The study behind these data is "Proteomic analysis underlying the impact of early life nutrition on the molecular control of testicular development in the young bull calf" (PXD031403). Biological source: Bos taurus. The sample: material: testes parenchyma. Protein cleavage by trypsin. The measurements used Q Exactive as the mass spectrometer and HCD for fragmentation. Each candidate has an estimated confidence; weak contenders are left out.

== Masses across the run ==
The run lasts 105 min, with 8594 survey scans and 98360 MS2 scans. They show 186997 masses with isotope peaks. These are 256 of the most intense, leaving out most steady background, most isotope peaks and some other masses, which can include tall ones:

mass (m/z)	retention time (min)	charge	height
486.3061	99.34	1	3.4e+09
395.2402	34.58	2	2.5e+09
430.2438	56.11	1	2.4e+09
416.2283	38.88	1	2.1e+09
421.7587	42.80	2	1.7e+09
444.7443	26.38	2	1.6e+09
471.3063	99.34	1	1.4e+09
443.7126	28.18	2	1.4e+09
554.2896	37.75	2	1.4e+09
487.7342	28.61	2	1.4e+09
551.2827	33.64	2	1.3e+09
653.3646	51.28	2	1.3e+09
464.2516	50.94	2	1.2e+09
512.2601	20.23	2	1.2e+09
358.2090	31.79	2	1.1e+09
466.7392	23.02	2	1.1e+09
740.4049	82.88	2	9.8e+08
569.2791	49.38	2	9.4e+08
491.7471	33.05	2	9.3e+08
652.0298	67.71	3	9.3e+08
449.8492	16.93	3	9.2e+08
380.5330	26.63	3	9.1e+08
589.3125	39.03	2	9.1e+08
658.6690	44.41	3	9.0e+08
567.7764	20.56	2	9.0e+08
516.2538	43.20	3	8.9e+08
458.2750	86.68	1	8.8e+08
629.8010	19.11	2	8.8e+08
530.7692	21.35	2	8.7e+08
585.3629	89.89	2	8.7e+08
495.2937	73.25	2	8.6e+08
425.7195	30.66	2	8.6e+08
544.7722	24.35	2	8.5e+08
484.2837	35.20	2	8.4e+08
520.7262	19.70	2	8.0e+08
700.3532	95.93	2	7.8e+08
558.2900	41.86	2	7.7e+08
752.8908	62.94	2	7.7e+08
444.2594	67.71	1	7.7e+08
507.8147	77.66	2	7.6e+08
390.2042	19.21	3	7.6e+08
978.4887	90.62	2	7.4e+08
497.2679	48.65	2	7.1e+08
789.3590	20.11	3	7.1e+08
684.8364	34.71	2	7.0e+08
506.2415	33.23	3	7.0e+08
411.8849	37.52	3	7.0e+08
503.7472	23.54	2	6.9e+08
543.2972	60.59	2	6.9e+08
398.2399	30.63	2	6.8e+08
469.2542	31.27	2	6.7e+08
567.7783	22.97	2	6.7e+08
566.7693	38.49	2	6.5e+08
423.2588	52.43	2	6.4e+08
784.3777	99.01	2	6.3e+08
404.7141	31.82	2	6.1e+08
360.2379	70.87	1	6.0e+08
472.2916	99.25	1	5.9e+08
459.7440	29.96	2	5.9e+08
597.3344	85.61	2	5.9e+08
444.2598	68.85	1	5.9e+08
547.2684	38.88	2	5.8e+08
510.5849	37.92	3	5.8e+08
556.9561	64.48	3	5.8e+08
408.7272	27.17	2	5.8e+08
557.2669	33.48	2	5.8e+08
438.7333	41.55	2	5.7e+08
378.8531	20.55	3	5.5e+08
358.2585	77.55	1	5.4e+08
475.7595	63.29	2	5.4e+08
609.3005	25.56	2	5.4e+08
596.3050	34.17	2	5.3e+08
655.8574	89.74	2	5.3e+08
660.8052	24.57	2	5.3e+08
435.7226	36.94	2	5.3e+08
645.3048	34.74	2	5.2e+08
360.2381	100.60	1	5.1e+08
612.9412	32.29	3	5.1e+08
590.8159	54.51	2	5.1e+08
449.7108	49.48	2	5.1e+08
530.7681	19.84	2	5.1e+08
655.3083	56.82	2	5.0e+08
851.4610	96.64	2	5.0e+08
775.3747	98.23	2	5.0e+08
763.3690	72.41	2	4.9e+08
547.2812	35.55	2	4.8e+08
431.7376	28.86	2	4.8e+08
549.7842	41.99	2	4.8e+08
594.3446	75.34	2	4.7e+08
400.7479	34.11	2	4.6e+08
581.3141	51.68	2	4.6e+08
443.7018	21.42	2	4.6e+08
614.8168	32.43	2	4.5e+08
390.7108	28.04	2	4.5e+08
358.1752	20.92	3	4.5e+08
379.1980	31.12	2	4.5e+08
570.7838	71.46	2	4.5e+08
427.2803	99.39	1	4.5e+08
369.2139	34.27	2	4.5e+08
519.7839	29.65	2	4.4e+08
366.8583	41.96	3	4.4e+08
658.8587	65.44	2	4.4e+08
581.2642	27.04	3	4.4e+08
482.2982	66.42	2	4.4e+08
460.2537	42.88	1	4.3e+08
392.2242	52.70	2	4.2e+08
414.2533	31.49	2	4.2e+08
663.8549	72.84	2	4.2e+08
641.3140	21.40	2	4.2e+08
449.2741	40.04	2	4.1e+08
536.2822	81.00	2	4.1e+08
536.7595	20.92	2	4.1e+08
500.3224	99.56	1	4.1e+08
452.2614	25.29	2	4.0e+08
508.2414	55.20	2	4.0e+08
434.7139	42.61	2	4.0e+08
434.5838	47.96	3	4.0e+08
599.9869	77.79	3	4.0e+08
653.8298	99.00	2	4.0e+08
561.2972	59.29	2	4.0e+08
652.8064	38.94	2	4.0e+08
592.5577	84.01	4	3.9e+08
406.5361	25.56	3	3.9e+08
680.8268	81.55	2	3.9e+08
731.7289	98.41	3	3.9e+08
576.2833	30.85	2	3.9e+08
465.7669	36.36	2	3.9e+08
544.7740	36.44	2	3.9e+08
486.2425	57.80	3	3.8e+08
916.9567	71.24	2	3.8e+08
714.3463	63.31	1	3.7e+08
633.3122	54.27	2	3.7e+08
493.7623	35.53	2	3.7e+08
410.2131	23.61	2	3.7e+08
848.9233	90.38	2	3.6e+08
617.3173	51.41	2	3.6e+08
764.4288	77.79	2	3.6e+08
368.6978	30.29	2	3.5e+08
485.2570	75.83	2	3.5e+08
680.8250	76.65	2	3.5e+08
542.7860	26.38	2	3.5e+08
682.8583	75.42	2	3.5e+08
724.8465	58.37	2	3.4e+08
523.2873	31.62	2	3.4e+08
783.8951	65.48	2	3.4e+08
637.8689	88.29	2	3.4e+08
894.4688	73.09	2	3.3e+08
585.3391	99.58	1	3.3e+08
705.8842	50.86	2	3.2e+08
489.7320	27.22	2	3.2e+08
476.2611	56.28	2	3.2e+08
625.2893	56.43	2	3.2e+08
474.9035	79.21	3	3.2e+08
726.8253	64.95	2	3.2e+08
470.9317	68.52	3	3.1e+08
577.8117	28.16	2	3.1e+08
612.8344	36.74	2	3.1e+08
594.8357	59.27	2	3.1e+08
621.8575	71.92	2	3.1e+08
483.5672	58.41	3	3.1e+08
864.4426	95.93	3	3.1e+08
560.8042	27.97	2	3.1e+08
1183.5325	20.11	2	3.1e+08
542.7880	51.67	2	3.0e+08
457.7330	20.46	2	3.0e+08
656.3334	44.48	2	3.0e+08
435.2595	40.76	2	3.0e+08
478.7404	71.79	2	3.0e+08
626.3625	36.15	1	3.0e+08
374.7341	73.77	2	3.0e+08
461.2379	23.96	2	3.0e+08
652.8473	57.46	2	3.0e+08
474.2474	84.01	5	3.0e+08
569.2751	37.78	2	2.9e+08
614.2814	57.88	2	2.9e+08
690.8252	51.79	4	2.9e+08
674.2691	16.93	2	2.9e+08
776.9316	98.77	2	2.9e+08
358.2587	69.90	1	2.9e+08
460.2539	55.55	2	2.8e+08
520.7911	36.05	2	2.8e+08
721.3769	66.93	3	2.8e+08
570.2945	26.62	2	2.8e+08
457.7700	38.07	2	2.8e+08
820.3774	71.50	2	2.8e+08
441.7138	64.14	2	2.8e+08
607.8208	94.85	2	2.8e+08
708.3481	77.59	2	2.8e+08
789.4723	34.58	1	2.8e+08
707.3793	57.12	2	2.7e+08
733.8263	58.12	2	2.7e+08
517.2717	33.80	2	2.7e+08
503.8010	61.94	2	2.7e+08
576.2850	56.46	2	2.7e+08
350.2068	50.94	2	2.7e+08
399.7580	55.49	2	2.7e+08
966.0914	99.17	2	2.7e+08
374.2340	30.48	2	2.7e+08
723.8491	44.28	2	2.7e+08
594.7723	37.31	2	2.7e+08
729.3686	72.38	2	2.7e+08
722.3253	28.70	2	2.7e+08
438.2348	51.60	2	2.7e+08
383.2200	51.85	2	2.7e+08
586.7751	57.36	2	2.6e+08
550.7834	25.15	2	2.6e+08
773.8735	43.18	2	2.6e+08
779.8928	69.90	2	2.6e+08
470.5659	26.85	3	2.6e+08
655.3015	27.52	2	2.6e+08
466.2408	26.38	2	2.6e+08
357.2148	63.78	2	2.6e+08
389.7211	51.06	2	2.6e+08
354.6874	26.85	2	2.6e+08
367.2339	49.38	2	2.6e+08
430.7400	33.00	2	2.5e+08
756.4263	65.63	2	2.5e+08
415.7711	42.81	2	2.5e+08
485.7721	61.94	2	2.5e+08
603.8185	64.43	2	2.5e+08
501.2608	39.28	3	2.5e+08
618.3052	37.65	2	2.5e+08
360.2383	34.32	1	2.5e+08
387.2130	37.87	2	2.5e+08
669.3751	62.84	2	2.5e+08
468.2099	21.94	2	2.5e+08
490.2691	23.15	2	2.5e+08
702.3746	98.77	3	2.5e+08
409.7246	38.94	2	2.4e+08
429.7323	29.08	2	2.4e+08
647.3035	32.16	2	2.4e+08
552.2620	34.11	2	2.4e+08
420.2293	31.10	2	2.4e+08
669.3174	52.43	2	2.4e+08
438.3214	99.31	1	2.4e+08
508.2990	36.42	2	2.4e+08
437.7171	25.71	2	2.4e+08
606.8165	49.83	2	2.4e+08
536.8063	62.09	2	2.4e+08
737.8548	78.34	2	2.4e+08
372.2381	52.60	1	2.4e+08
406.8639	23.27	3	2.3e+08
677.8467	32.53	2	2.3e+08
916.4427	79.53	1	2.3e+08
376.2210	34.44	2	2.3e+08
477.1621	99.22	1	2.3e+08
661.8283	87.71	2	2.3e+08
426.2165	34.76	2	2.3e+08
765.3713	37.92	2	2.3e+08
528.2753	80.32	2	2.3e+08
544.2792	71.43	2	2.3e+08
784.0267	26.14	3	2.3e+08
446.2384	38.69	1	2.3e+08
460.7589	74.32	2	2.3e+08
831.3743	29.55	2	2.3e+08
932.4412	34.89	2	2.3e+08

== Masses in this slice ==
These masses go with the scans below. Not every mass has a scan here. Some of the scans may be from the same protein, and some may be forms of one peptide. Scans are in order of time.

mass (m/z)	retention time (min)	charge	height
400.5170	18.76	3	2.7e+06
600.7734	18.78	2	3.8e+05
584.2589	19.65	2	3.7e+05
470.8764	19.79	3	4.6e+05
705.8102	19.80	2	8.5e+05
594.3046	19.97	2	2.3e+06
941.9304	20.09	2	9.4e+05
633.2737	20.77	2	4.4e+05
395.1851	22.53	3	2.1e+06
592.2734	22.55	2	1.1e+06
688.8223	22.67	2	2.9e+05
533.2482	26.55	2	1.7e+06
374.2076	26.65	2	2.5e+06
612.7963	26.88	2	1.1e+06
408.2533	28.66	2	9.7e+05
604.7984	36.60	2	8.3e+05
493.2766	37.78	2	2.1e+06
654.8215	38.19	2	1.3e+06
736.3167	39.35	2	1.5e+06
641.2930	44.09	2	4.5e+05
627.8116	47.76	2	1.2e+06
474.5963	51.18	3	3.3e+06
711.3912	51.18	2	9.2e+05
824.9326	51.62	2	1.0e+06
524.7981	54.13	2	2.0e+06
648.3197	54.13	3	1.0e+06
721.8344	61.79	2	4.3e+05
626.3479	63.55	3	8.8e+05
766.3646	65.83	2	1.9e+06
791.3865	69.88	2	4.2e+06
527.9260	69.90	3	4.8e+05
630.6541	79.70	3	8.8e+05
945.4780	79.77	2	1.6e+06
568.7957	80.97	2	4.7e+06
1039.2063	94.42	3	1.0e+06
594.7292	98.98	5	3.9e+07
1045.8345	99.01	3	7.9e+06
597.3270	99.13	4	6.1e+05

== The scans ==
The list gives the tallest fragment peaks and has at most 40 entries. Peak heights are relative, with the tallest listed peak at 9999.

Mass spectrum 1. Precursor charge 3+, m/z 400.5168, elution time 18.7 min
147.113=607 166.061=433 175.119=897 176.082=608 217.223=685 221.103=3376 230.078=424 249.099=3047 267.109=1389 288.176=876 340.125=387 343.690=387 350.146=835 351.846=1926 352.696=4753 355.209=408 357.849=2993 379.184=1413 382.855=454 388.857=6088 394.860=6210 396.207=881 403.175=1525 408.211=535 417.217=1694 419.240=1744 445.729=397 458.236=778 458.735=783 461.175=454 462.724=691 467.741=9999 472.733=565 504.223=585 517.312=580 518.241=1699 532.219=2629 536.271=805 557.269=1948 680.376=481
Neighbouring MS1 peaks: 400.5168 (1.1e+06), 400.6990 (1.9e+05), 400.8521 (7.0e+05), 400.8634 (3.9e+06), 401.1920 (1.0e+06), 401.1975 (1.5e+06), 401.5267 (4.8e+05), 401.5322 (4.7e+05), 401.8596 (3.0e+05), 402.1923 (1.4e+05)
Likeliest peptide: M(+15.99)QDEYDRVK (90%)
Source protein: Uncharacterized protein (IFI16, A0A3Q1MUY5)
Peak labels:
147.113  y1
379.184  precursor-CH4SO^3
396.207  y6-H2O^2
462.724  y7^2
517.312  y4
518.241  y8-NH3^2
680.376  y5
Likely also present: RMDEISDHAK/3 at m/z 401.19, with y3 355.209, b3 403.175, b4 532.219, y5 557.269

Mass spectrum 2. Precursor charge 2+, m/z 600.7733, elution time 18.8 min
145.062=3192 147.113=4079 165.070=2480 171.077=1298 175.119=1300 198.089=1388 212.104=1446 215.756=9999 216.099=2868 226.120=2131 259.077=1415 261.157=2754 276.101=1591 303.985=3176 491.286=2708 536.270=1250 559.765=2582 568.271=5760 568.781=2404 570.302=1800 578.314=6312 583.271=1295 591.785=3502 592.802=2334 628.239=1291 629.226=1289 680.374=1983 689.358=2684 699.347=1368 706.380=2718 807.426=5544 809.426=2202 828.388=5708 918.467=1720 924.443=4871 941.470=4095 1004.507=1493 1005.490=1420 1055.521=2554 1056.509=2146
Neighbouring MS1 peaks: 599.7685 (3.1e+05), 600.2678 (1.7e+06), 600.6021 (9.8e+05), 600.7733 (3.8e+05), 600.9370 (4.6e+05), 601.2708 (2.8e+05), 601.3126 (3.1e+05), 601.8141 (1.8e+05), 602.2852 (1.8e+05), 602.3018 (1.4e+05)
Likeliest peptide: M(+15.99)QDEYDRVK picked at isotope +1 (75%); or something unlisted (25%)
Source protein: Uncharacterized protein (IFI16, A0A3Q1MUY5), if the peptide is right
Peak labels:
147.113  y1
212.104  b2-CH4SO
259.077  b2-NH3
276.101  b2
568.271  precursor-CH4SO^2
680.374  y5
924.443  y7

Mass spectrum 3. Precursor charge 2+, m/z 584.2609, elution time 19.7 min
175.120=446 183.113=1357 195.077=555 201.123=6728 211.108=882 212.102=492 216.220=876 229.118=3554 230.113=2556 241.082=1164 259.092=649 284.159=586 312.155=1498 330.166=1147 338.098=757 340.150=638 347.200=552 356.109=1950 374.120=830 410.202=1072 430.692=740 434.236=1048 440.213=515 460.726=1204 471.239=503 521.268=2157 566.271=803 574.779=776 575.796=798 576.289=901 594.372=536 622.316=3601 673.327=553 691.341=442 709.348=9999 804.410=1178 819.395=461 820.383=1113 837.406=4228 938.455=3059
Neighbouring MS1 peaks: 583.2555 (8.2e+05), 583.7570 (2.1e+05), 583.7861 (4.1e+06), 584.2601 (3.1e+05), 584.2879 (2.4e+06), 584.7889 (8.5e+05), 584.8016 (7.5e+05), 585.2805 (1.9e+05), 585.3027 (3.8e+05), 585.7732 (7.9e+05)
Likeliest peptide: no confident match
Part of the spectrum fits: DLTQSTSSTAR/2 at m/z 583.79, with y1 175.120, b2 229.118, b3 330.166, y4 434.236, y5 521.268, y6 622.316, y7 709.348, y8 837.406, y9 938.455

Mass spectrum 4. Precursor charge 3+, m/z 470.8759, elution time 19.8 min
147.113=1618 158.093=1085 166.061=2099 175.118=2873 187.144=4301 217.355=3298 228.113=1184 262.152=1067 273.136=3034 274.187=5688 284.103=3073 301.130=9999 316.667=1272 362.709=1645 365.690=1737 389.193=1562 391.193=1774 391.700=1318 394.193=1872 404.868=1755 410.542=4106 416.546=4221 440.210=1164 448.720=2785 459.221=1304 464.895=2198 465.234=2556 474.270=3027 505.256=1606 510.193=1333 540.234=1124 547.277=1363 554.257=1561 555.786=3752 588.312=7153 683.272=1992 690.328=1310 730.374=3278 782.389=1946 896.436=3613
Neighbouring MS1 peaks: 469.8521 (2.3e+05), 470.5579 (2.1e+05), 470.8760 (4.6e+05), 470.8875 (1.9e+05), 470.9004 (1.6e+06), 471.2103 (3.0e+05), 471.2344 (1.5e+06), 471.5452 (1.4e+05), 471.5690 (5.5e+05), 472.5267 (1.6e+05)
Likeliest peptide: HNEENPGDEEIK (90%)
Source protein: Transcriptional regulator ATRX (ATRX, A0AAA9TT27)
Peak labels:
147.113  y1
394.193  y7^2
510.193  b4
690.328  y6
Likely also present: YHTINGHNAEVR/3 at m/z 470.90, with y1 175.118, y2 274.187, b2 301.130, y4 474.270, y5 588.312, y7 782.389, y8 896.436

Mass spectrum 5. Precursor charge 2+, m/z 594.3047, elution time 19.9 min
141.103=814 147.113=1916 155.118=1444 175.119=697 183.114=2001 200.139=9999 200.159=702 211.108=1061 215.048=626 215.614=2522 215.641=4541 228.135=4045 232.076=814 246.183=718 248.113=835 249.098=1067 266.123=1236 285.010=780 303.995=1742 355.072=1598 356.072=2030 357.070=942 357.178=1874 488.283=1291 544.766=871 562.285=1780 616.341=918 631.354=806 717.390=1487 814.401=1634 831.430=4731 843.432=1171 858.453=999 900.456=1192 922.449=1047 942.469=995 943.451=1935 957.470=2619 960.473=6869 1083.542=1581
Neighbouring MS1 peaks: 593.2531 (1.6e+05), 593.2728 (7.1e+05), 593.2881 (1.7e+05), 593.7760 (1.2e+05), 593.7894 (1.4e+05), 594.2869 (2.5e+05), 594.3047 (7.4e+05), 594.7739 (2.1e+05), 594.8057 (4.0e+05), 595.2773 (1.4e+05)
Likeliest peptide: NLENTQNQVK (99%)
Source protein: Uveal autoantigen with coiled-coil domains and ankyrin repeats protein (UACA, Q8HYY4)
Peak labels:
147.113  y1
200.139  a2
211.108  b2-NH3
228.135  b2
246.183  y2
357.178  b3
488.283  y4
616.341  y5
717.390  y6
814.401  y7-NH3
831.430  y7
942.469  y8-H2O
943.451  y8-NH3
960.473  y8

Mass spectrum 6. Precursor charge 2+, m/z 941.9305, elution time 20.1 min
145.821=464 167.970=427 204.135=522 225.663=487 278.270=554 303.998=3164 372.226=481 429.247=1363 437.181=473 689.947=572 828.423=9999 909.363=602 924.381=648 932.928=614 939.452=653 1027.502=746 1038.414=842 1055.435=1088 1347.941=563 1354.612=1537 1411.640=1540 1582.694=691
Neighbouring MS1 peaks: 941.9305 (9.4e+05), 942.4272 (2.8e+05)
Likeliest peptide: AASAGNGPDDAQPGSSAGPAGK (90%)
Source protein: Nitric oxide synthase-interacting protein (NOSIP, Q3SWY5)
Peak labels:
204.135  y2
372.226  y4
429.247  y5
828.423  y10
909.363  b11-H2O
932.928  precursor-H2O^2
939.452  y11-NH3
1027.502  y12
1038.414  b12-NH3
1055.435  b12
1354.612  y15
1411.640  y16
1582.694  y18

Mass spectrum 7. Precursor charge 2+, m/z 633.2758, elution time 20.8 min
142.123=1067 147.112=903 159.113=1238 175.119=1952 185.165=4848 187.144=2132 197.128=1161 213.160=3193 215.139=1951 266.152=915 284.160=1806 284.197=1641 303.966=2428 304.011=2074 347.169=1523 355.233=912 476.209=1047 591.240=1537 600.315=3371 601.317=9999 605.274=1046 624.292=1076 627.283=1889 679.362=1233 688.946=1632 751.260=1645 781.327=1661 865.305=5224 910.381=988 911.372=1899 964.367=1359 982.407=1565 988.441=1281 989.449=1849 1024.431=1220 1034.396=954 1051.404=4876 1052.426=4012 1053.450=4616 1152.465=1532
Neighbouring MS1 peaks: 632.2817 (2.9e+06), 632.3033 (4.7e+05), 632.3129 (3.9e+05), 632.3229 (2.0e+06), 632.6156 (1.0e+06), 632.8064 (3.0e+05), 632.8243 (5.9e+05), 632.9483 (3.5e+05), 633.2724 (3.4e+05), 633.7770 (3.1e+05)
Likeliest peptide: LTSVNC(+57.02)DEGDR (99%)
Source protein: Uncharacterized protein (IFI16, A0A3Q1MUY5)
Peak labels:
175.119  y1
187.144  a2
197.128  b2-H2O
215.139  b2
284.160  b3-H2O
347.169  y3
476.209  y4
591.240  y5
751.260  y6
865.305  y7
964.367  y8
1034.396  y9-NH3
1051.404  y9
1152.465  y10

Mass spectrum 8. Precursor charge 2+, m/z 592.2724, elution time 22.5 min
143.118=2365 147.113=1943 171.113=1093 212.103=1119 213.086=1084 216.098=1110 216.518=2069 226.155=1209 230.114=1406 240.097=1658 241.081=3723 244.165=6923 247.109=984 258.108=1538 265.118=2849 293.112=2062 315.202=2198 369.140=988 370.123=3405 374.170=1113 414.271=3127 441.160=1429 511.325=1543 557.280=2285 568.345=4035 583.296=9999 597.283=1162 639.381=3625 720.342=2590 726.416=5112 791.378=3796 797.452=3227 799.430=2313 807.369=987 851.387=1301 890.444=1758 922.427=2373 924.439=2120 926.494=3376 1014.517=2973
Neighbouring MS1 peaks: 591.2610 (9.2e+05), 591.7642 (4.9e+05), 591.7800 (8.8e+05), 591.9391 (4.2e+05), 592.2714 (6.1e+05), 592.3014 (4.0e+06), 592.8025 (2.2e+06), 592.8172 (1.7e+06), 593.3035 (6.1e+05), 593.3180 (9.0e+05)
Likeliest peptide: MQDEYDRVK (90%)
Source protein: Uncharacterized protein (IFI16, A0A3Q1MUY5)
Peak labels:
147.113  y1
924.439  y7
Likely also present: QEEASAGPVAPK/2 at m/z 592.30, with y2 244.165, b2 258.108, y3 315.202, y4 414.271, y5 511.325, y6 568.345, y7 639.381, y8 726.416, y9 797.452, y10 926.494

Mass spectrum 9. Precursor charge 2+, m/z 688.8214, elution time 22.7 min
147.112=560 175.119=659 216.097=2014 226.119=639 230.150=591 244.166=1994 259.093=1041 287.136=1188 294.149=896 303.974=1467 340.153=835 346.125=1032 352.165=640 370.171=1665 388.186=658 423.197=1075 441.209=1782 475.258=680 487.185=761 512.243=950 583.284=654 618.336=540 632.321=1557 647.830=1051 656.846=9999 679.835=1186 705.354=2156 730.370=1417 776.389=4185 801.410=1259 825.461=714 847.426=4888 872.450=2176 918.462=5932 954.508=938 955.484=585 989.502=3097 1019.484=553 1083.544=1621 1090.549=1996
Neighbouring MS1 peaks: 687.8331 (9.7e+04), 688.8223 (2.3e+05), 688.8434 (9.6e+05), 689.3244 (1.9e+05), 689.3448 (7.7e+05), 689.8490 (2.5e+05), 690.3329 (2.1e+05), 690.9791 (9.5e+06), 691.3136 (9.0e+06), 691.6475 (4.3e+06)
Likeliest peptide: EEVM(+15.99)AATQAEGPK (99%)
Source protein: Peptidylprolyl isomerase domain and WD repeat-containing protein 1 (PPWD1, Q29RZ2)
Peak labels:
147.112  y1
244.166  y2
259.093  b2
340.153  b3-H2O
487.185  b4-H2O
730.370  y7
801.410  y8
872.450  y9
955.484  y10-CH4SO
1019.484  y10

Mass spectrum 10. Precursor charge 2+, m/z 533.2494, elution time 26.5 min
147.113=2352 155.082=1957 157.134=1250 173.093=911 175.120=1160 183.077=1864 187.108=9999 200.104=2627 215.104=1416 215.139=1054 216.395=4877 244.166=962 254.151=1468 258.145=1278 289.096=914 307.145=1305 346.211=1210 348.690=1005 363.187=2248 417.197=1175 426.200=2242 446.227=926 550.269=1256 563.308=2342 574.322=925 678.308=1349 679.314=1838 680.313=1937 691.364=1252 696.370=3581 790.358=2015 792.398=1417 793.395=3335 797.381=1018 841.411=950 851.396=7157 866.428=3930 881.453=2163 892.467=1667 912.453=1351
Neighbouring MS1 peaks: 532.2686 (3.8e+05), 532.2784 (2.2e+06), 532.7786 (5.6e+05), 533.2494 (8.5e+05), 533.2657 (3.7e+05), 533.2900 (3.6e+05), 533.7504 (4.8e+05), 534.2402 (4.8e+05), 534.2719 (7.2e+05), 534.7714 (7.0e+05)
Likeliest peptide: DVC(+57.02)QSLSEK (99%)
Source protein: RNA polymerase II-associated protein 3 (RPAP3, A0AAA9SL80)
Peak labels:
147.113  y1
187.108  a2
215.104  b2
258.145  y2-H2O
363.187  y3
417.197  y7-H2O^2
426.200  y7^2
563.308  y5
691.364  y6
851.396  y7

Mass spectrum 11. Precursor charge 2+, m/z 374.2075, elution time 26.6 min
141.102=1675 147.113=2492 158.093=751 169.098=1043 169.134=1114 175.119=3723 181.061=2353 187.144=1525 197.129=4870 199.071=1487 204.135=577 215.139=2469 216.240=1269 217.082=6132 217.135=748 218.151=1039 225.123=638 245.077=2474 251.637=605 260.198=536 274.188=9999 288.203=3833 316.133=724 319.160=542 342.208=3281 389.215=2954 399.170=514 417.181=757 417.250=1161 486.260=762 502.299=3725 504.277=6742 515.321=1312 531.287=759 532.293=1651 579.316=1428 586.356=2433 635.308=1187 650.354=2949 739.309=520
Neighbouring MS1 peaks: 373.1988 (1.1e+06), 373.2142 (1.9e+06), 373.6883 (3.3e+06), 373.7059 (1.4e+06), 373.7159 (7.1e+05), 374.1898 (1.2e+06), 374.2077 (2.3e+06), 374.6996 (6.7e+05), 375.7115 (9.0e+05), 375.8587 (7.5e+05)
Likeliest peptide: EVMGALK (70%); or SEIVNGK picked at isotope +1 (5%); or something unlisted (25%)
Different peptides fit this precursor.
Source protein: Olfactory receptor (OR2V2D, E1BEX9), if the peptide is right
Peak labels for the first candidate:
147.113  y1
251.637  y5-NH3^2
260.198  y2
399.170  b4-H2O
417.181  b4

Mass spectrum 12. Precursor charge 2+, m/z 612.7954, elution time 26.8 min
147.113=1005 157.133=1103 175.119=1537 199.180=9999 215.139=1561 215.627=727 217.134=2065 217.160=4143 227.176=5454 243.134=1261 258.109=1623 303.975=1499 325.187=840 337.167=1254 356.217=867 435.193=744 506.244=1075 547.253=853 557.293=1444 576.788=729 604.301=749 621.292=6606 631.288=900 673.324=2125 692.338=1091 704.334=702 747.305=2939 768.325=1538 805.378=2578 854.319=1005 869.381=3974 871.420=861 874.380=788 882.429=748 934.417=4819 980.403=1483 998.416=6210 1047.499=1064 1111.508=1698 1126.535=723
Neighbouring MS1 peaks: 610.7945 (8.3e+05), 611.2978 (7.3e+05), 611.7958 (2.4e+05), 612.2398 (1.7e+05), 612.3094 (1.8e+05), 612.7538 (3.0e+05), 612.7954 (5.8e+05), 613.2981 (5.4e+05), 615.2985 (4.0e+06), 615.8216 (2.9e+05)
Likeliest peptide: ILETM(+15.99)PM(+15.99)TEK (99%)
Source protein: Acyl-CoA-binding domain-containing protein 5 (ACBD5, P07106)
Peak labels:
147.113  y1
199.180  a2
215.139  int LE-CO
227.176  b2
243.134  int LE
356.217  b3
435.193  y7^2
547.253  y9-H2O^2
557.293  y5-CH4SO
604.301  b5
621.292  y5
704.334  y6-CH4SO
768.325  y6
805.378  y7-CH4SO
869.381  y7
934.417  y8-CH4SO
980.403  y8-H2O
998.416  y8
1047.499  y9-CH4SO
1111.508  y9

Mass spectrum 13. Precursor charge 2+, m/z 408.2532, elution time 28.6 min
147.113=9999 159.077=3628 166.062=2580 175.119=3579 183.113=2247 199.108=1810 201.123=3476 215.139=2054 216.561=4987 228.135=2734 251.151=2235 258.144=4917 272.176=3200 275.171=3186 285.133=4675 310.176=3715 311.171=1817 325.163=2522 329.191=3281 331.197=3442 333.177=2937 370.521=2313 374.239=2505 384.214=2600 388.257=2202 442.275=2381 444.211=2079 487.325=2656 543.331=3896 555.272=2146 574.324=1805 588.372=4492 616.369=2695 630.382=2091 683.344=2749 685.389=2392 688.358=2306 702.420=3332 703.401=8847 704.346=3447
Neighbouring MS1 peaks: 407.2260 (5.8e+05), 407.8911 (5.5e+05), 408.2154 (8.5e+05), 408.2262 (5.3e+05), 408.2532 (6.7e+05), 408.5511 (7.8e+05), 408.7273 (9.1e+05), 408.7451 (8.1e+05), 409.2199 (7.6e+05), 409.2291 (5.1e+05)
Likeliest peptide: LNTLVQK (99%)
Source protein: Transcriptional regulator ATRX (ATRX, A0AAA9TT27)
Peak labels:
147.113  y1
228.135  b2
258.144  y2-NH3
275.171  y2
311.171  b3-H2O
374.239  y3
487.325  y4
588.372  y5
685.389  y6-NH3
702.420  y6

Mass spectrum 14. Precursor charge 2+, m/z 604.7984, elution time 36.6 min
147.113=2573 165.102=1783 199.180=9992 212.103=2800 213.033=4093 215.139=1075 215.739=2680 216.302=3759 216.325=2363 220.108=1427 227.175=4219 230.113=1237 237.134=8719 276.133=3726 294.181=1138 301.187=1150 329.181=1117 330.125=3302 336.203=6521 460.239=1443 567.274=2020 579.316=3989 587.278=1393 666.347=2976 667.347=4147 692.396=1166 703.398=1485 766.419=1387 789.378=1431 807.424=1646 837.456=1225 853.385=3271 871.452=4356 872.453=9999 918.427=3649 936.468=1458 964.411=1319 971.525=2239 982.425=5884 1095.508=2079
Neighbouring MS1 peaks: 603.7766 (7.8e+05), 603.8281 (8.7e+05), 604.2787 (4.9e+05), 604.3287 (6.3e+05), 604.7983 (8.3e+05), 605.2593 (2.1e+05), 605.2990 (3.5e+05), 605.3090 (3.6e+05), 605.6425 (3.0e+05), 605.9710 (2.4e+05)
Likeliest peptide: ILETM(+15.99)PMTEK (50%); or ILETMPM(+15.99)TEK (40%)
Too few site-determining ions to place the modification firmly.
Source protein: Acyl-CoA-binding domain-containing protein 5 (ACBD5, P07106)
Peak labels for the first candidate:
147.113  y1
199.180  a2
227.175  b2
789.378  y7-CH4SO
853.385  y7
918.427  y8-CH4SO
964.411  y8-H2O
982.425  y8
1095.508  y9

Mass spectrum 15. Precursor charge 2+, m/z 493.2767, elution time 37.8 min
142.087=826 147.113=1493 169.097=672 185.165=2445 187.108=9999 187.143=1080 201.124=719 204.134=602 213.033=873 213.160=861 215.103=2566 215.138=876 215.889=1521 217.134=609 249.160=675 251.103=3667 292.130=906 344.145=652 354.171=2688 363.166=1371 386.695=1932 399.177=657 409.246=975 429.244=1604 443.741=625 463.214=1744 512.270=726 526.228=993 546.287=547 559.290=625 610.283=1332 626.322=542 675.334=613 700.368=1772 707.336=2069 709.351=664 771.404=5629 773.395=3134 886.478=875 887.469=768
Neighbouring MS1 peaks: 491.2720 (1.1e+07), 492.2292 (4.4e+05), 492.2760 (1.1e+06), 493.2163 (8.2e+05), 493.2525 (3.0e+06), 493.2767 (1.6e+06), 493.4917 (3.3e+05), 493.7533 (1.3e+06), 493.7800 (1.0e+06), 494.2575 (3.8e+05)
Likeliest peptide: VLFNHIDK (98%)
Source protein: RNA polymerase II-associated protein 3 (RPAP3, A0AAA9SL80)
Peak labels:
147.113  y1
185.165  a2
213.160  b2
443.741  y7^2
626.322  y5
773.395  y6
886.478  y7

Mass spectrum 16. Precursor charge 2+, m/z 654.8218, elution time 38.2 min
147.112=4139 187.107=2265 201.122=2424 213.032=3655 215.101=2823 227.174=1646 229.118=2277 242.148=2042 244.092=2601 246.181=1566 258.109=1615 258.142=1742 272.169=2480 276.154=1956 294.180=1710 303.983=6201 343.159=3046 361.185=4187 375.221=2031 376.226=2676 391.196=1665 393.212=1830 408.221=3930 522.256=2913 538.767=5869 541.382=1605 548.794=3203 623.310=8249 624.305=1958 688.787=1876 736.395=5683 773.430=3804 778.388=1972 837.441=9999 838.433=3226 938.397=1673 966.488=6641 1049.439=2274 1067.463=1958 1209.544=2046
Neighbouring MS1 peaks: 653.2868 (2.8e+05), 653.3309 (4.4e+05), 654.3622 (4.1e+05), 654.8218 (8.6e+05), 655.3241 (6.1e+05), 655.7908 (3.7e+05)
Likeliest peptide: VDQETLTEM(+15.99)VK (99%)
Source protein: LanC-like protein 2 (LANCL2, A0AAF6DMH4)
Peak labels:
147.112  y1
187.107  a2
215.101  b2
244.092  int DQ
246.181  y2
258.109  int QE
343.159  b3
393.212  y3
522.256  y4
538.767  y9-H2O^2
623.310  y5
736.395  y6
837.441  y7
966.488  y8
1209.544  y10

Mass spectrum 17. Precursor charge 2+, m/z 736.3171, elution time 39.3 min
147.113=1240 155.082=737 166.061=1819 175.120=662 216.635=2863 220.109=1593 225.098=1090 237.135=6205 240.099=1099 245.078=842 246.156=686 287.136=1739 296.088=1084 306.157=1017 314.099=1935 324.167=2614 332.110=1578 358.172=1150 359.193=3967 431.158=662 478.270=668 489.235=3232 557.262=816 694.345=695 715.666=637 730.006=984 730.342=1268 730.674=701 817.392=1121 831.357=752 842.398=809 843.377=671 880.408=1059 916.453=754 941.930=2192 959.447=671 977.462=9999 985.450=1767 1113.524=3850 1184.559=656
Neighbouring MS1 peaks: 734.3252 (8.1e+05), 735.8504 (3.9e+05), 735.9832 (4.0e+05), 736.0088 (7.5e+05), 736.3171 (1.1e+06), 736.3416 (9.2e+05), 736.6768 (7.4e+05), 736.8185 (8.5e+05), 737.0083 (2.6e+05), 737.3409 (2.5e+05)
Likeliest peptide: EDSYPGETDTMVK (99%)
Source protein: RNA polymerase II-associated protein 3 (RPAP3, A0AAA9SL80)
Peak labels:
147.113  y1
245.078  b2
314.099  b3-H2O
332.110  b3
478.270  y4
489.235  y9^2
694.345  y6
880.408  y8
959.447  y9-H2O
977.462  y9

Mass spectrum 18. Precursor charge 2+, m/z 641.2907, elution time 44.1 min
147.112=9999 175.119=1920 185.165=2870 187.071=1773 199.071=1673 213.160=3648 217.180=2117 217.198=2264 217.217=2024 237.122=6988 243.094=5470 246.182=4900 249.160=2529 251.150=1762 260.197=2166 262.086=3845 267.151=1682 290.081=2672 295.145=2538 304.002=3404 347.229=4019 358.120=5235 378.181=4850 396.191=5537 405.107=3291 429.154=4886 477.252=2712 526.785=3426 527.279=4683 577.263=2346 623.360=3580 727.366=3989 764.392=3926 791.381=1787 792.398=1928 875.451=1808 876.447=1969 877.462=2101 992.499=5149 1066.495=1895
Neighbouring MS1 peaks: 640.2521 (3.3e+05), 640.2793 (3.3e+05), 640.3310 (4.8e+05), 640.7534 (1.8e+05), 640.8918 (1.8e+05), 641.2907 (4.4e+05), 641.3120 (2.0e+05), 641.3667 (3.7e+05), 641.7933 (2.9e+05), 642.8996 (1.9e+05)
Likeliest peptide: C(+57.02)EDINQEFVK (99%)
Source protein: Uveal autoantigen with coiled-coil domains and ankyrin repeats protein (UACA, Q8HYY4)
Peak labels:
147.112  y1
246.182  y2
262.086  a2
290.081  b2
405.107  b3
764.392  y6
877.462  y7
992.499  y8

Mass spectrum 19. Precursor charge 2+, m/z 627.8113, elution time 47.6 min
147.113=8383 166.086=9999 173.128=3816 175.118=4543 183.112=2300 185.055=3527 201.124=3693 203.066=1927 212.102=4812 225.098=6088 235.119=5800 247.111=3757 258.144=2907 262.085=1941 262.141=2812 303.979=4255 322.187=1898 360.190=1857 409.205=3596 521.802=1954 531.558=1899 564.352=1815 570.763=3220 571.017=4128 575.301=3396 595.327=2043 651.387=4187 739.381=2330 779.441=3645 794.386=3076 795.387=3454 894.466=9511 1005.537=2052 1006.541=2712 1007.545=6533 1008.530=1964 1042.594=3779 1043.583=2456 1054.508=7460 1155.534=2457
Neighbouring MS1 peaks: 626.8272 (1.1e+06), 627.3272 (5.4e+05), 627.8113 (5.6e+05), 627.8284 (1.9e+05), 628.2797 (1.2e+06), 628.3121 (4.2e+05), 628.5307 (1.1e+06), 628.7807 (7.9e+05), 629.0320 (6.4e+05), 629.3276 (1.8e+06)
Likeliest peptide: VTC(+57.02)DQSYLLR (99%)
Source protein: LanC-like protein 2 (LANCL2, A0AAF6DMH4)
Peak labels:
173.128  a2
175.118  y1
183.112  b2-H2O
201.124  b2
564.352  y4
651.387  y5
779.441  y6
894.466  y7
1054.508  y8
1155.534  y9

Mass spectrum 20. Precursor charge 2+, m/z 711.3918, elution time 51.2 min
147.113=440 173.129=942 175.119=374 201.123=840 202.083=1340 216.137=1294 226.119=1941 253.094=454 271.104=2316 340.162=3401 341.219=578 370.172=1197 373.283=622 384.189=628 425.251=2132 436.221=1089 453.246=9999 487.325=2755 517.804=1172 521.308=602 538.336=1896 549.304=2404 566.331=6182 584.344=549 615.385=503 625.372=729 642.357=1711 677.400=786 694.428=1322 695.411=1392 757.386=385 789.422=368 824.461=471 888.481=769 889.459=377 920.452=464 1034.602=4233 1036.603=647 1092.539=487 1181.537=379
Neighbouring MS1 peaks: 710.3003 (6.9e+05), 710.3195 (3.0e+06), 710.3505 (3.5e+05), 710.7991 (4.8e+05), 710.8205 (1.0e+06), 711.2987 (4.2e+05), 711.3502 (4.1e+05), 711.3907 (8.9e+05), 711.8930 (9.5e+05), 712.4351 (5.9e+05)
Likeliest peptide: NSSVPLAEHLQVK (90%)
Source protein: Uveal autoantigen with coiled-coil domains and ankyrin repeats protein (UACA, Q8HYY4)
Peak labels:
147.113  y1
202.083  b2
271.104  b3-H2O
341.219  int LQV
370.172  b4-H2O
487.325  y4
517.804  y9^2
824.461  y7
1034.602  y9
Likely also present: SLEATYDPELQR/2 at m/z 711.35, with y1 175.119, b2 201.123, y5 642.357, y6 757.386, y7 920.452, y9 1092.539

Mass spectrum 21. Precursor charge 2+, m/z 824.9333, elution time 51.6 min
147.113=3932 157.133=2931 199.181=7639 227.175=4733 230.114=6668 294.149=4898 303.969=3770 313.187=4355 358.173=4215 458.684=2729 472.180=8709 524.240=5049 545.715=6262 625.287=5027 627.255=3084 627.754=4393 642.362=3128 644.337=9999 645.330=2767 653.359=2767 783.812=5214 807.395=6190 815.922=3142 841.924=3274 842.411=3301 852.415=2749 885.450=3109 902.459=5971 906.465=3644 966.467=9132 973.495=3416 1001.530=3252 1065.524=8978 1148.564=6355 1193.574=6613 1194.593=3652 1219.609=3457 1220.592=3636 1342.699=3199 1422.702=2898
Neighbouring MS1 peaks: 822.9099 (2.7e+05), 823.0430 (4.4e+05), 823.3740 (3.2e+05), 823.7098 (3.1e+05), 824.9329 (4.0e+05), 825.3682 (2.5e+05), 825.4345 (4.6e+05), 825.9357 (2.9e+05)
Likeliest peptide: LLTQQVNNLTTEM(+15.99)K (99%)
Source protein: Uveal autoantigen with coiled-coil domains and ankyrin repeats protein (UACA, Q8HYY4)
Peak labels:
147.113  y1
199.181  a2
227.175  b2
294.149  y2
358.173  int TQQ
524.240  y4
625.287  y5
815.922  precursor-H2O^2
852.415  y7
902.459  y8-CH4SO
1001.530  y9-CH4SO
1065.524  y9
1193.574  y10
1422.702  y12

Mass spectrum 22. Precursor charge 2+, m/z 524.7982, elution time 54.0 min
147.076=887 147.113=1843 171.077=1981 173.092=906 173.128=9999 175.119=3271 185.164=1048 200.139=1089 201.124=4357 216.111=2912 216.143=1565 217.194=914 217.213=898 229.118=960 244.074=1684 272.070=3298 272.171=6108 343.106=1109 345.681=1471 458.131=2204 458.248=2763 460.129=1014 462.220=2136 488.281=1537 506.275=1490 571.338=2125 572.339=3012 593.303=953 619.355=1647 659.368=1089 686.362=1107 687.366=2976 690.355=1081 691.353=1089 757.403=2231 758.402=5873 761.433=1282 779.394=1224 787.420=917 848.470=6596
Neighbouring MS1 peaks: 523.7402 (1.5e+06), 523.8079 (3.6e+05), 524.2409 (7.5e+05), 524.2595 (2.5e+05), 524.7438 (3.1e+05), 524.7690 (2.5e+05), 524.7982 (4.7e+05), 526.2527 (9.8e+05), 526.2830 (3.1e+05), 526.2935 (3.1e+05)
Likeliest peptide: SLSGTIETLK (90%)
Source protein: Uveal autoantigen with coiled-coil domains and ankyrin repeats protein (UACA, Q8HYY4)
Peak labels:
147.113  y1
173.128  a2
201.124  b2
761.433  y7
848.470  y8

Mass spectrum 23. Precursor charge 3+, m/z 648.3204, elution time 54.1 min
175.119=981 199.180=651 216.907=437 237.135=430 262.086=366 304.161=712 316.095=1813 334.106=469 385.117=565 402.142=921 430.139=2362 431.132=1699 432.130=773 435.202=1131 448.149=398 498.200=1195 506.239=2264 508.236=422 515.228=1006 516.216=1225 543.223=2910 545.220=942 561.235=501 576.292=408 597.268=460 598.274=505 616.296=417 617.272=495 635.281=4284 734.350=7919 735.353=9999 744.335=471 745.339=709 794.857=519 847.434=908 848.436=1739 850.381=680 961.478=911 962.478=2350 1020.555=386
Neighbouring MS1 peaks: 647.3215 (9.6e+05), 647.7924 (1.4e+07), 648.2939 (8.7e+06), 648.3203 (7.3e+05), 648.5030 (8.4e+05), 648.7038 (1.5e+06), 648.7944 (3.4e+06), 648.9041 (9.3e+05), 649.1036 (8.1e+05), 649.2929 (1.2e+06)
Likeliest peptide: LLQYNC(+57.02)PTEHVDLQGR (60%); or something unlisted (40%)
Source protein: Uveal autoantigen with coiled-coil domains and ankyrin repeats protein (UACA, Q8HYY4), if the peptide is right
Peak labels:
175.119  y1
199.180  a2
576.292  y10^2
794.857  y13^2
850.381  y14-NH3^2
Likely also present: EGM(+15.99)NIVEAMER/2 at m/z 647.79, with y2 304.161, b3 334.106, y3 435.202, b4 448.149, y4 506.239, b5 561.235, y5 635.281, y6 734.350, y7 847.434, y8 961.478

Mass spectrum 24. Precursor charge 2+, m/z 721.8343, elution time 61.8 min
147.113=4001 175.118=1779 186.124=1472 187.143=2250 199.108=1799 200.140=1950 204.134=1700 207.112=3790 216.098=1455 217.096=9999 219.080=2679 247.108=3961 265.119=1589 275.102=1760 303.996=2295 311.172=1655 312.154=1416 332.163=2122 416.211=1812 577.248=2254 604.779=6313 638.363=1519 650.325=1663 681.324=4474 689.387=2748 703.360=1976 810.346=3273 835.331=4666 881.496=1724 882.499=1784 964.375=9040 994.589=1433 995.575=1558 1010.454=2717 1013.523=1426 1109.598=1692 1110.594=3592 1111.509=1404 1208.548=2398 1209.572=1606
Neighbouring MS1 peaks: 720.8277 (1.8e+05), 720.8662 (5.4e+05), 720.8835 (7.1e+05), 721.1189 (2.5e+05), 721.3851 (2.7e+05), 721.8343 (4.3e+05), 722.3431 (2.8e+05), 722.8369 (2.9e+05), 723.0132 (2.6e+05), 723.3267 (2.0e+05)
Likeliest peptide: AYPTSIC(+57.02)FSPDGK (99%)
Source protein: Peptidylprolyl isomerase domain and WD repeat-containing protein 1 (PPWD1, Q29RZ2)
Peak labels:
147.113  y1
186.124  y2-H2O
204.134  y2
207.112  a2
217.096  b2-H2O
332.163  b3
416.211  y4
604.779  y11^2
650.325  y6
810.346  y7
1010.454  y9
1111.509  y10
1208.548  y11

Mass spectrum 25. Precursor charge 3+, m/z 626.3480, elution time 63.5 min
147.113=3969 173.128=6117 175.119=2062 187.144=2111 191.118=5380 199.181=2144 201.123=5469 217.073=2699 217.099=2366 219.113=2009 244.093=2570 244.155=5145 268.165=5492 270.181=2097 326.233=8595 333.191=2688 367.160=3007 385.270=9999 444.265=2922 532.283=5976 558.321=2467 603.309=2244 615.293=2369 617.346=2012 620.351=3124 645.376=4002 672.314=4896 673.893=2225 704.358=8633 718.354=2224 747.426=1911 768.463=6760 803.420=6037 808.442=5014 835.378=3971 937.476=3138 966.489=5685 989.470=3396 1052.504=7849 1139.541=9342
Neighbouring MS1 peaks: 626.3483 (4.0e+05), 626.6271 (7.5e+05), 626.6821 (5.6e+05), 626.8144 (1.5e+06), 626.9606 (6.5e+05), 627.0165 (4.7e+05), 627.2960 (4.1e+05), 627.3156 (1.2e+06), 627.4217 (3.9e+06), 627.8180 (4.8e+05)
Likeliest peptide: QPSAFIVTQHPLPNTVK (90%)
Source protein: protein-tyrosine-phosphatase (PTPRM, E1BPU9)
Peak labels:
147.113  y1
367.160  b4-NH3
558.321  y5
617.346  y11^2
620.351  precursor-H2O^3
673.893  y12^2
747.426  y13^2
768.463  y7
Likely also present: GVLFYGPPGC(+57.02)GK/2 at m/z 626.31, with b3 270.181, y6 615.293, y7 672.314, y8 835.378

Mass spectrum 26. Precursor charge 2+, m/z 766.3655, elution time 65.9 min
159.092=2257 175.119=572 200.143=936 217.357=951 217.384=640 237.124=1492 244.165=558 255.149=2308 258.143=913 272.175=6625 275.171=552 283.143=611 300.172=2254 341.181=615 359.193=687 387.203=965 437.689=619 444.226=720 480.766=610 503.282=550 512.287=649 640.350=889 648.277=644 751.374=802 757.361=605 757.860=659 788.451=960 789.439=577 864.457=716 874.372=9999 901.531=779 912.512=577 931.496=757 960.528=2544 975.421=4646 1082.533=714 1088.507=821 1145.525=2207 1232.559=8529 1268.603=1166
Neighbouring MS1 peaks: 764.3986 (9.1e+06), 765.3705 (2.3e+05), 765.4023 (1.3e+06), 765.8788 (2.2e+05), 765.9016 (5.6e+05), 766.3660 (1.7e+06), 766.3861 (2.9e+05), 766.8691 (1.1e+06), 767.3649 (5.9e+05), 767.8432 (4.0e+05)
Likeliest peptide: WLSGLTPEQ(+0.98)SC(+57.02)PR (95%)
Source protein: TAP binding protein (TAPBP, A0AAA9SIH1)
Peak labels:
159.092  Imm-W
175.119  y1
258.143  int LSG
272.175  y2
300.172  b2
359.193  int SGLT
387.203  b3
437.689  y7^2
444.226  b4
640.350  b6-H2O
648.277  y5
757.361  precursor-H2O^2
757.860  precursor-H2O^2+i
874.372  y7
975.421  y8
1088.507  y9
1145.525  y10
1232.559  y11

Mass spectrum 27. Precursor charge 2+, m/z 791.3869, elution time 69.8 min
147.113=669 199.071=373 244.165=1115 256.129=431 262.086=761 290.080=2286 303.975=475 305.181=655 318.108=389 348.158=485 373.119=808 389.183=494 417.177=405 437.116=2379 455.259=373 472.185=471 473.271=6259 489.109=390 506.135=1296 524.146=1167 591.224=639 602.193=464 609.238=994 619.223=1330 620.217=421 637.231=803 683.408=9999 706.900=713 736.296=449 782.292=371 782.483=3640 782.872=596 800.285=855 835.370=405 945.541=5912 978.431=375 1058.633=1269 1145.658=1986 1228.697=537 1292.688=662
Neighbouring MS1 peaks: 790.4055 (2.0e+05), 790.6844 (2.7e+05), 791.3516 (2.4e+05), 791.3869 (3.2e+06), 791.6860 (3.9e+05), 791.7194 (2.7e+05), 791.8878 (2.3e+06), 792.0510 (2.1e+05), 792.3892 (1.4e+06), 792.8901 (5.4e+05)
Likeliest peptide: C(+57.02)EM(+15.99)SLYVPLPASAK (99%)
Source protein: TAP binding protein (TAPBP, A0AAA9SIH1)
Peak labels:
147.113  y1
256.129  int PAS
262.086  a2
290.080  b2
305.181  y3
348.158  int M(+15.99)SL
373.119  b3-CH4SO
437.116  b3
455.259  y5-H2O
473.271  y5
506.135  b4-H2O
524.146  b4
609.238  a5
619.223  b5-H2O
637.231  b5
683.408  y7
736.296  b6-CH4SO
782.292  b6-H2O
782.483  y8
782.872  precursor-NH3^2
835.370  b7-CH4SO
945.541  y9
1058.633  y10
1145.658  y11
1228.697  y12-CH4SO
1292.688  y12

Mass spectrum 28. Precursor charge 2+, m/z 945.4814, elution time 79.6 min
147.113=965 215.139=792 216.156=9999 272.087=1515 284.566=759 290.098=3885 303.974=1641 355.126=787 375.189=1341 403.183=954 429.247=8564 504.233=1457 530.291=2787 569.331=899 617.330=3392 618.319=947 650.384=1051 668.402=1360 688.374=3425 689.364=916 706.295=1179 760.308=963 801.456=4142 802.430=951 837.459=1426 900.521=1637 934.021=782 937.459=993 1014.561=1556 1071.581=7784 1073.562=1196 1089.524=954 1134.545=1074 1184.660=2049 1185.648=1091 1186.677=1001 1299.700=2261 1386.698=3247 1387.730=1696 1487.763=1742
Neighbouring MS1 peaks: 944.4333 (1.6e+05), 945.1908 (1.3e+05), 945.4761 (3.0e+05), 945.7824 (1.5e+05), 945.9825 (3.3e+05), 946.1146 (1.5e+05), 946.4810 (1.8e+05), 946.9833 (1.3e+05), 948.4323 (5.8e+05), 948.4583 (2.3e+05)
Likeliest peptide: SSDLTSDLGNVLASTPNAK (99%)
Source protein: a variant or close relative of Acyl-CoA-binding domain-containing protein 5 (ACBD5, P07106)
Peak labels:
147.113  y1
215.139  int LT
272.087  b3-H2O
290.098  b3
375.189  a4
403.183  b4
429.247  y4
504.233  b5
530.291  y5
617.330  y6
688.374  y7
706.295  b7
801.456  y8
900.521  y9
1014.561  y10
1071.581  y11
1089.524  b11
1184.660  y12
1299.700  y13
1386.698  y14
1487.763  y15

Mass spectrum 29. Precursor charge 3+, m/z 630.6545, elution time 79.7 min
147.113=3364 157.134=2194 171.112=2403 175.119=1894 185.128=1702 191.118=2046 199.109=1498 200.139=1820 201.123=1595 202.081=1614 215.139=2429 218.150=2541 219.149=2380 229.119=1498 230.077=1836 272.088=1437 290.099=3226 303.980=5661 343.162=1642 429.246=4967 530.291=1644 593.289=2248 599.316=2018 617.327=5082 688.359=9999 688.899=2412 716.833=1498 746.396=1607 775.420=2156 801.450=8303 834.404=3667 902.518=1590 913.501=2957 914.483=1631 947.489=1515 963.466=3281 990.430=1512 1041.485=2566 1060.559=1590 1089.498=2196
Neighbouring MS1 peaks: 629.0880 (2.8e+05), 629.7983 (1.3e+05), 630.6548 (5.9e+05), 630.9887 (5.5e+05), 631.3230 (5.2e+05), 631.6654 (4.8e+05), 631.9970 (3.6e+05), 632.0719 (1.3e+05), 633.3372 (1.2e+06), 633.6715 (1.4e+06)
Same neutral mass as scan 28, at another charge and at about the same time. The peaks in common include that scan's b3, y1, y4, y5, y6, y7 and y8.
Likeliest peptide: SSDLTSDLGNVLASTPNAK (99%)
Source protein: a variant or close relative of Acyl-CoA-binding domain-containing protein 5 (ACBD5, P07106)
Peak labels:
147.113  y1
157.134  int LA-CO
171.112  int LG
185.128  int LA
199.109  int TP
200.139  y2-H2O
201.123  y2-NH3
215.139  int LT
218.150  y2
229.119  int DL
272.088  b3-H2O
290.099  b3
429.246  y4
530.291  y5
599.316  y6-H2O
617.327  y6
688.359  y7
801.450  y8
990.430  b10
1089.498  b11

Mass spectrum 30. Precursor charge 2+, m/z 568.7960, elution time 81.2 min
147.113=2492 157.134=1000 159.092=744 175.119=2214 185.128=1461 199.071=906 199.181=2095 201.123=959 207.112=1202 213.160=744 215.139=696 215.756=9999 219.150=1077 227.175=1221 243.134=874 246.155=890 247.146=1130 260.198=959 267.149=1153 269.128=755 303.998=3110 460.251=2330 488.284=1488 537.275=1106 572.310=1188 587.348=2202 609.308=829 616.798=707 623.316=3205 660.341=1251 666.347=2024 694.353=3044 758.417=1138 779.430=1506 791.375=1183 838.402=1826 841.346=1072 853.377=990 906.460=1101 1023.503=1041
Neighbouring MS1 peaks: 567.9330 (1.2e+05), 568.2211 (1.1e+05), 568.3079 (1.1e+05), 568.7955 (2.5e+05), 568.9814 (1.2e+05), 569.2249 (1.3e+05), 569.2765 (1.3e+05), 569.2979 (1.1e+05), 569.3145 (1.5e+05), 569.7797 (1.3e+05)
Likeliest peptide: no reliable match

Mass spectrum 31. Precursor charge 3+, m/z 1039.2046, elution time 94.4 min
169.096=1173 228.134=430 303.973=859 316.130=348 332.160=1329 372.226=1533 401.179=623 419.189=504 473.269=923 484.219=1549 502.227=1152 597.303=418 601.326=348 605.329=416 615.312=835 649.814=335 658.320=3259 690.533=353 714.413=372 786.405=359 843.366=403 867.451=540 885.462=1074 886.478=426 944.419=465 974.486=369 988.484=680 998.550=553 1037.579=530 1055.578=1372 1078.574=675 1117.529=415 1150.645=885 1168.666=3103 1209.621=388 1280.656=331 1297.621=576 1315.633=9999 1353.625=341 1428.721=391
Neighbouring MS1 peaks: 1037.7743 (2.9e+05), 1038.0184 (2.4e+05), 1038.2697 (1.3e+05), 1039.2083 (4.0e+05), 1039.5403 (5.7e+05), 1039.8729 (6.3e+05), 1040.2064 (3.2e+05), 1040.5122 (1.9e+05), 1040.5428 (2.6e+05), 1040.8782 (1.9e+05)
Likeliest peptide: LSLEQSQVLGIPAYSTIPTENC(+57.02)LQTPQK (90%)
Source protein: Uncharacterized protein (IFI16, A0A3Q1MUY5)
Peak labels:
169.096  int PA
228.134  y4-H2O^2
332.160  int PAY
372.226  y3
419.189  int PAYS
473.269  y4
601.326  y5
649.814  y11-NH3^2
658.320  y11^2
714.413  y6
786.405  b7
867.451  b8-H2O
885.462  b8
974.486  y17^2
988.484  y8
998.550  b9
1037.579  b10-H2O
1055.578  b10
1117.529  y9
1150.645  b11-H2O
1168.666  b11
1297.621  y11-H2O
1315.633  y11
1428.721  y12

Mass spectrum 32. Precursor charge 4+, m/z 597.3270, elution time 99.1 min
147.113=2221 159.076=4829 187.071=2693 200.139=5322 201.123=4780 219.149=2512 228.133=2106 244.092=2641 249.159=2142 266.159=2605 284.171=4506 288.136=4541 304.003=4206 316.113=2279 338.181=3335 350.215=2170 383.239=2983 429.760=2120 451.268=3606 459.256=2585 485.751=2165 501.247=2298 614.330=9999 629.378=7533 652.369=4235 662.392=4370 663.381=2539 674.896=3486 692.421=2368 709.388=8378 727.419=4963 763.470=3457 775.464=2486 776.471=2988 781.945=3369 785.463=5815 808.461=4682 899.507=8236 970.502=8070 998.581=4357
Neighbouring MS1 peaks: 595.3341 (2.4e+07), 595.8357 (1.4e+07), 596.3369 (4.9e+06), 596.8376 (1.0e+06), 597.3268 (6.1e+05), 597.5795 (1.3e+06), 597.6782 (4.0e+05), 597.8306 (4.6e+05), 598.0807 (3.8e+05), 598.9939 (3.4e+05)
Likeliest peptide: ISHLYLQDLGTFVNGVFVVHK (99%)
Source protein: Uncharacterized protein (IFI16, A0A3Q1MUY5)
Peak labels:
147.113  y1
159.076  int GT
201.123  b2
244.092  int QD
266.159  y2-H2O
284.171  y2
338.181  b3
383.239  y3
451.268  b4
485.751  b8^2
501.247  int SHLY
614.330  b5
629.378  y5
652.369  y12^2
727.419  b6
785.463  y7
899.507  y8
970.502  b8
998.581  y9

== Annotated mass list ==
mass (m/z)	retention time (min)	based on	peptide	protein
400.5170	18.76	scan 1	M(+15.99)QDEYDRVK	IFI16
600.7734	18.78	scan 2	M(+15.99)QDEYDRVK picked at isotope +1 (uncertain)	IFI16, if the peptide is right
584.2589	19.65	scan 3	unknown	-
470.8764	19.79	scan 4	HNEENPGDEEIK	ATRX
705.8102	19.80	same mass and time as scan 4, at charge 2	HNEENPGDEEIK	ATRX
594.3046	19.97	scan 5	NLENTQNQVK	UACA
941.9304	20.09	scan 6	AASAGNGPDDAQPGSSAGPAGK	NOSIP
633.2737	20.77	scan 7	LTSVNC(+57.02)DEGDR	IFI16
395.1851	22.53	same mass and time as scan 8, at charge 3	MQDEYDRVK	IFI16
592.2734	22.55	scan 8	MQDEYDRVK	IFI16
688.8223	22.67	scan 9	EEVM(+15.99)AATQAEGPK	PPWD1
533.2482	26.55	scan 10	DVC(+57.02)QSLSEK	RPAP3
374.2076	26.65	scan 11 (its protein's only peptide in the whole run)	EVMGALK (uncertain)	OR2V2D, if the peptide is right (rests on one peptide)
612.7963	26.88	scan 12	ILETM(+15.99)PM(+15.99)TEK	ACBD5
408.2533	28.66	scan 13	LNTLVQK	ATRX
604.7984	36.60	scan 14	ILETM(+15.99)PMTEK (site uncertain)	ACBD5
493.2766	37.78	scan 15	VLFNHIDK	RPAP3
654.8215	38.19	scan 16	VDQETLTEM(+15.99)VK	LANCL2
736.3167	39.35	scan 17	EDSYPGETDTMVK	RPAP3
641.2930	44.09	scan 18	C(+57.02)EDINQEFVK	UACA
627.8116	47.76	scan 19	VTC(+57.02)DQSYLLR	LANCL2
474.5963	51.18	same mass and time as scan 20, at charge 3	NSSVPLAEHLQVK	UACA
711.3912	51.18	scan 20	NSSVPLAEHLQVK	UACA
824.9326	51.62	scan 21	LLTQQVNNLTTEM(+15.99)K	UACA
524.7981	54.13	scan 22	SLSGTIETLK	UACA
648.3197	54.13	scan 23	LLQYNC(+57.02)PTEHVDLQGR (uncertain)	UACA, if the peptide is right
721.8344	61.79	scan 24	AYPTSIC(+57.02)FSPDGK	PPWD1
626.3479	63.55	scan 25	QPSAFIVTQHPLPNTVK	PTPRM
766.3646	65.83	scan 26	WLSGLTPEQ(+0.98)SC(+57.02)PR	TAPBP
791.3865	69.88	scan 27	C(+57.02)EM(+15.99)SLYVPLPASAK	TAPBP
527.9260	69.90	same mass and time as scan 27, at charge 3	C(+57.02)EM(+15.99)SLYVPLPASAK	TAPBP
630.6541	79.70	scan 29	SSDLTSDLGNVLASTPNAK	a variant or close relative of ACBD5
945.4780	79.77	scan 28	SSDLTSDLGNVLASTPNAK	a variant or close relative of ACBD5
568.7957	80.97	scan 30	unknown	-
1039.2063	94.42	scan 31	LSLEQSQVLGIPAYSTIPTENC(+57.02)LQTPQK	IFI16
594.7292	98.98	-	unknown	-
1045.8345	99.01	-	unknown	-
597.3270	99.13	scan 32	ISHLYLQDLGTFVNGVFVVHK	IFI16

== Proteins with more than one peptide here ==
- Scans 1, 7, 8, 31 and 32: 4 peptides of Uncharacterized protein (IFI16, A0A3Q1MUY5). These scans cover residues 39-47, 213-240, 371-391 and 419-429 of its 467 residues. Scan 2 may belong here too.
- Scans 4 and 13: 2 peptides of Transcriptional regulator ATRX (ATRX, A0AAA9TT27). These scans cover residues 65-71 and 1353-1364 of its 2532 residues.
- Scans 5, 18, 20, 21 and 22: 5 peptides of Uveal autoantigen with coiled-coil domains and ankyrin repeats protein (UACA, Q8HYY4). These scans cover residues 713-726, 875-884, 895-904, 1108-1117 and 1146-1158 of its 1401 residues. Scan 23 may belong here too.
- Scans 9 and 24: 2 peptides of Peptidylprolyl isomerase domain and WD repeat-containing protein 1 (PPWD1, Q29RZ2). These scans cover residues 279-291 and 474-486 of its 644 residues.
- Scans 10, 15 and 17: 3 peptides of RNA polymerase II-associated protein 3 (RPAP3, A0AAA9SL80). These scans cover residues 289-301, 554-562 and 678-685 of its 702 residues.
- Scans 12, 14, 28 and 29: 2 peptides of Acyl-CoA-binding domain-containing protein 5 (ACBD5, P07106) or of its close relatives.
- Scans 16 and 19: 2 peptides of LanC-like protein 2 (LANCL2, A0AAF6DMH4). These scans cover residues 114-123 and 275-285 of its 451 residues.
- Scans 26 and 27: 2 peptides of TAP binding protein (TAPBP, A0AAA9SIH1). These scans cover residues 91-117 of its 494 residues.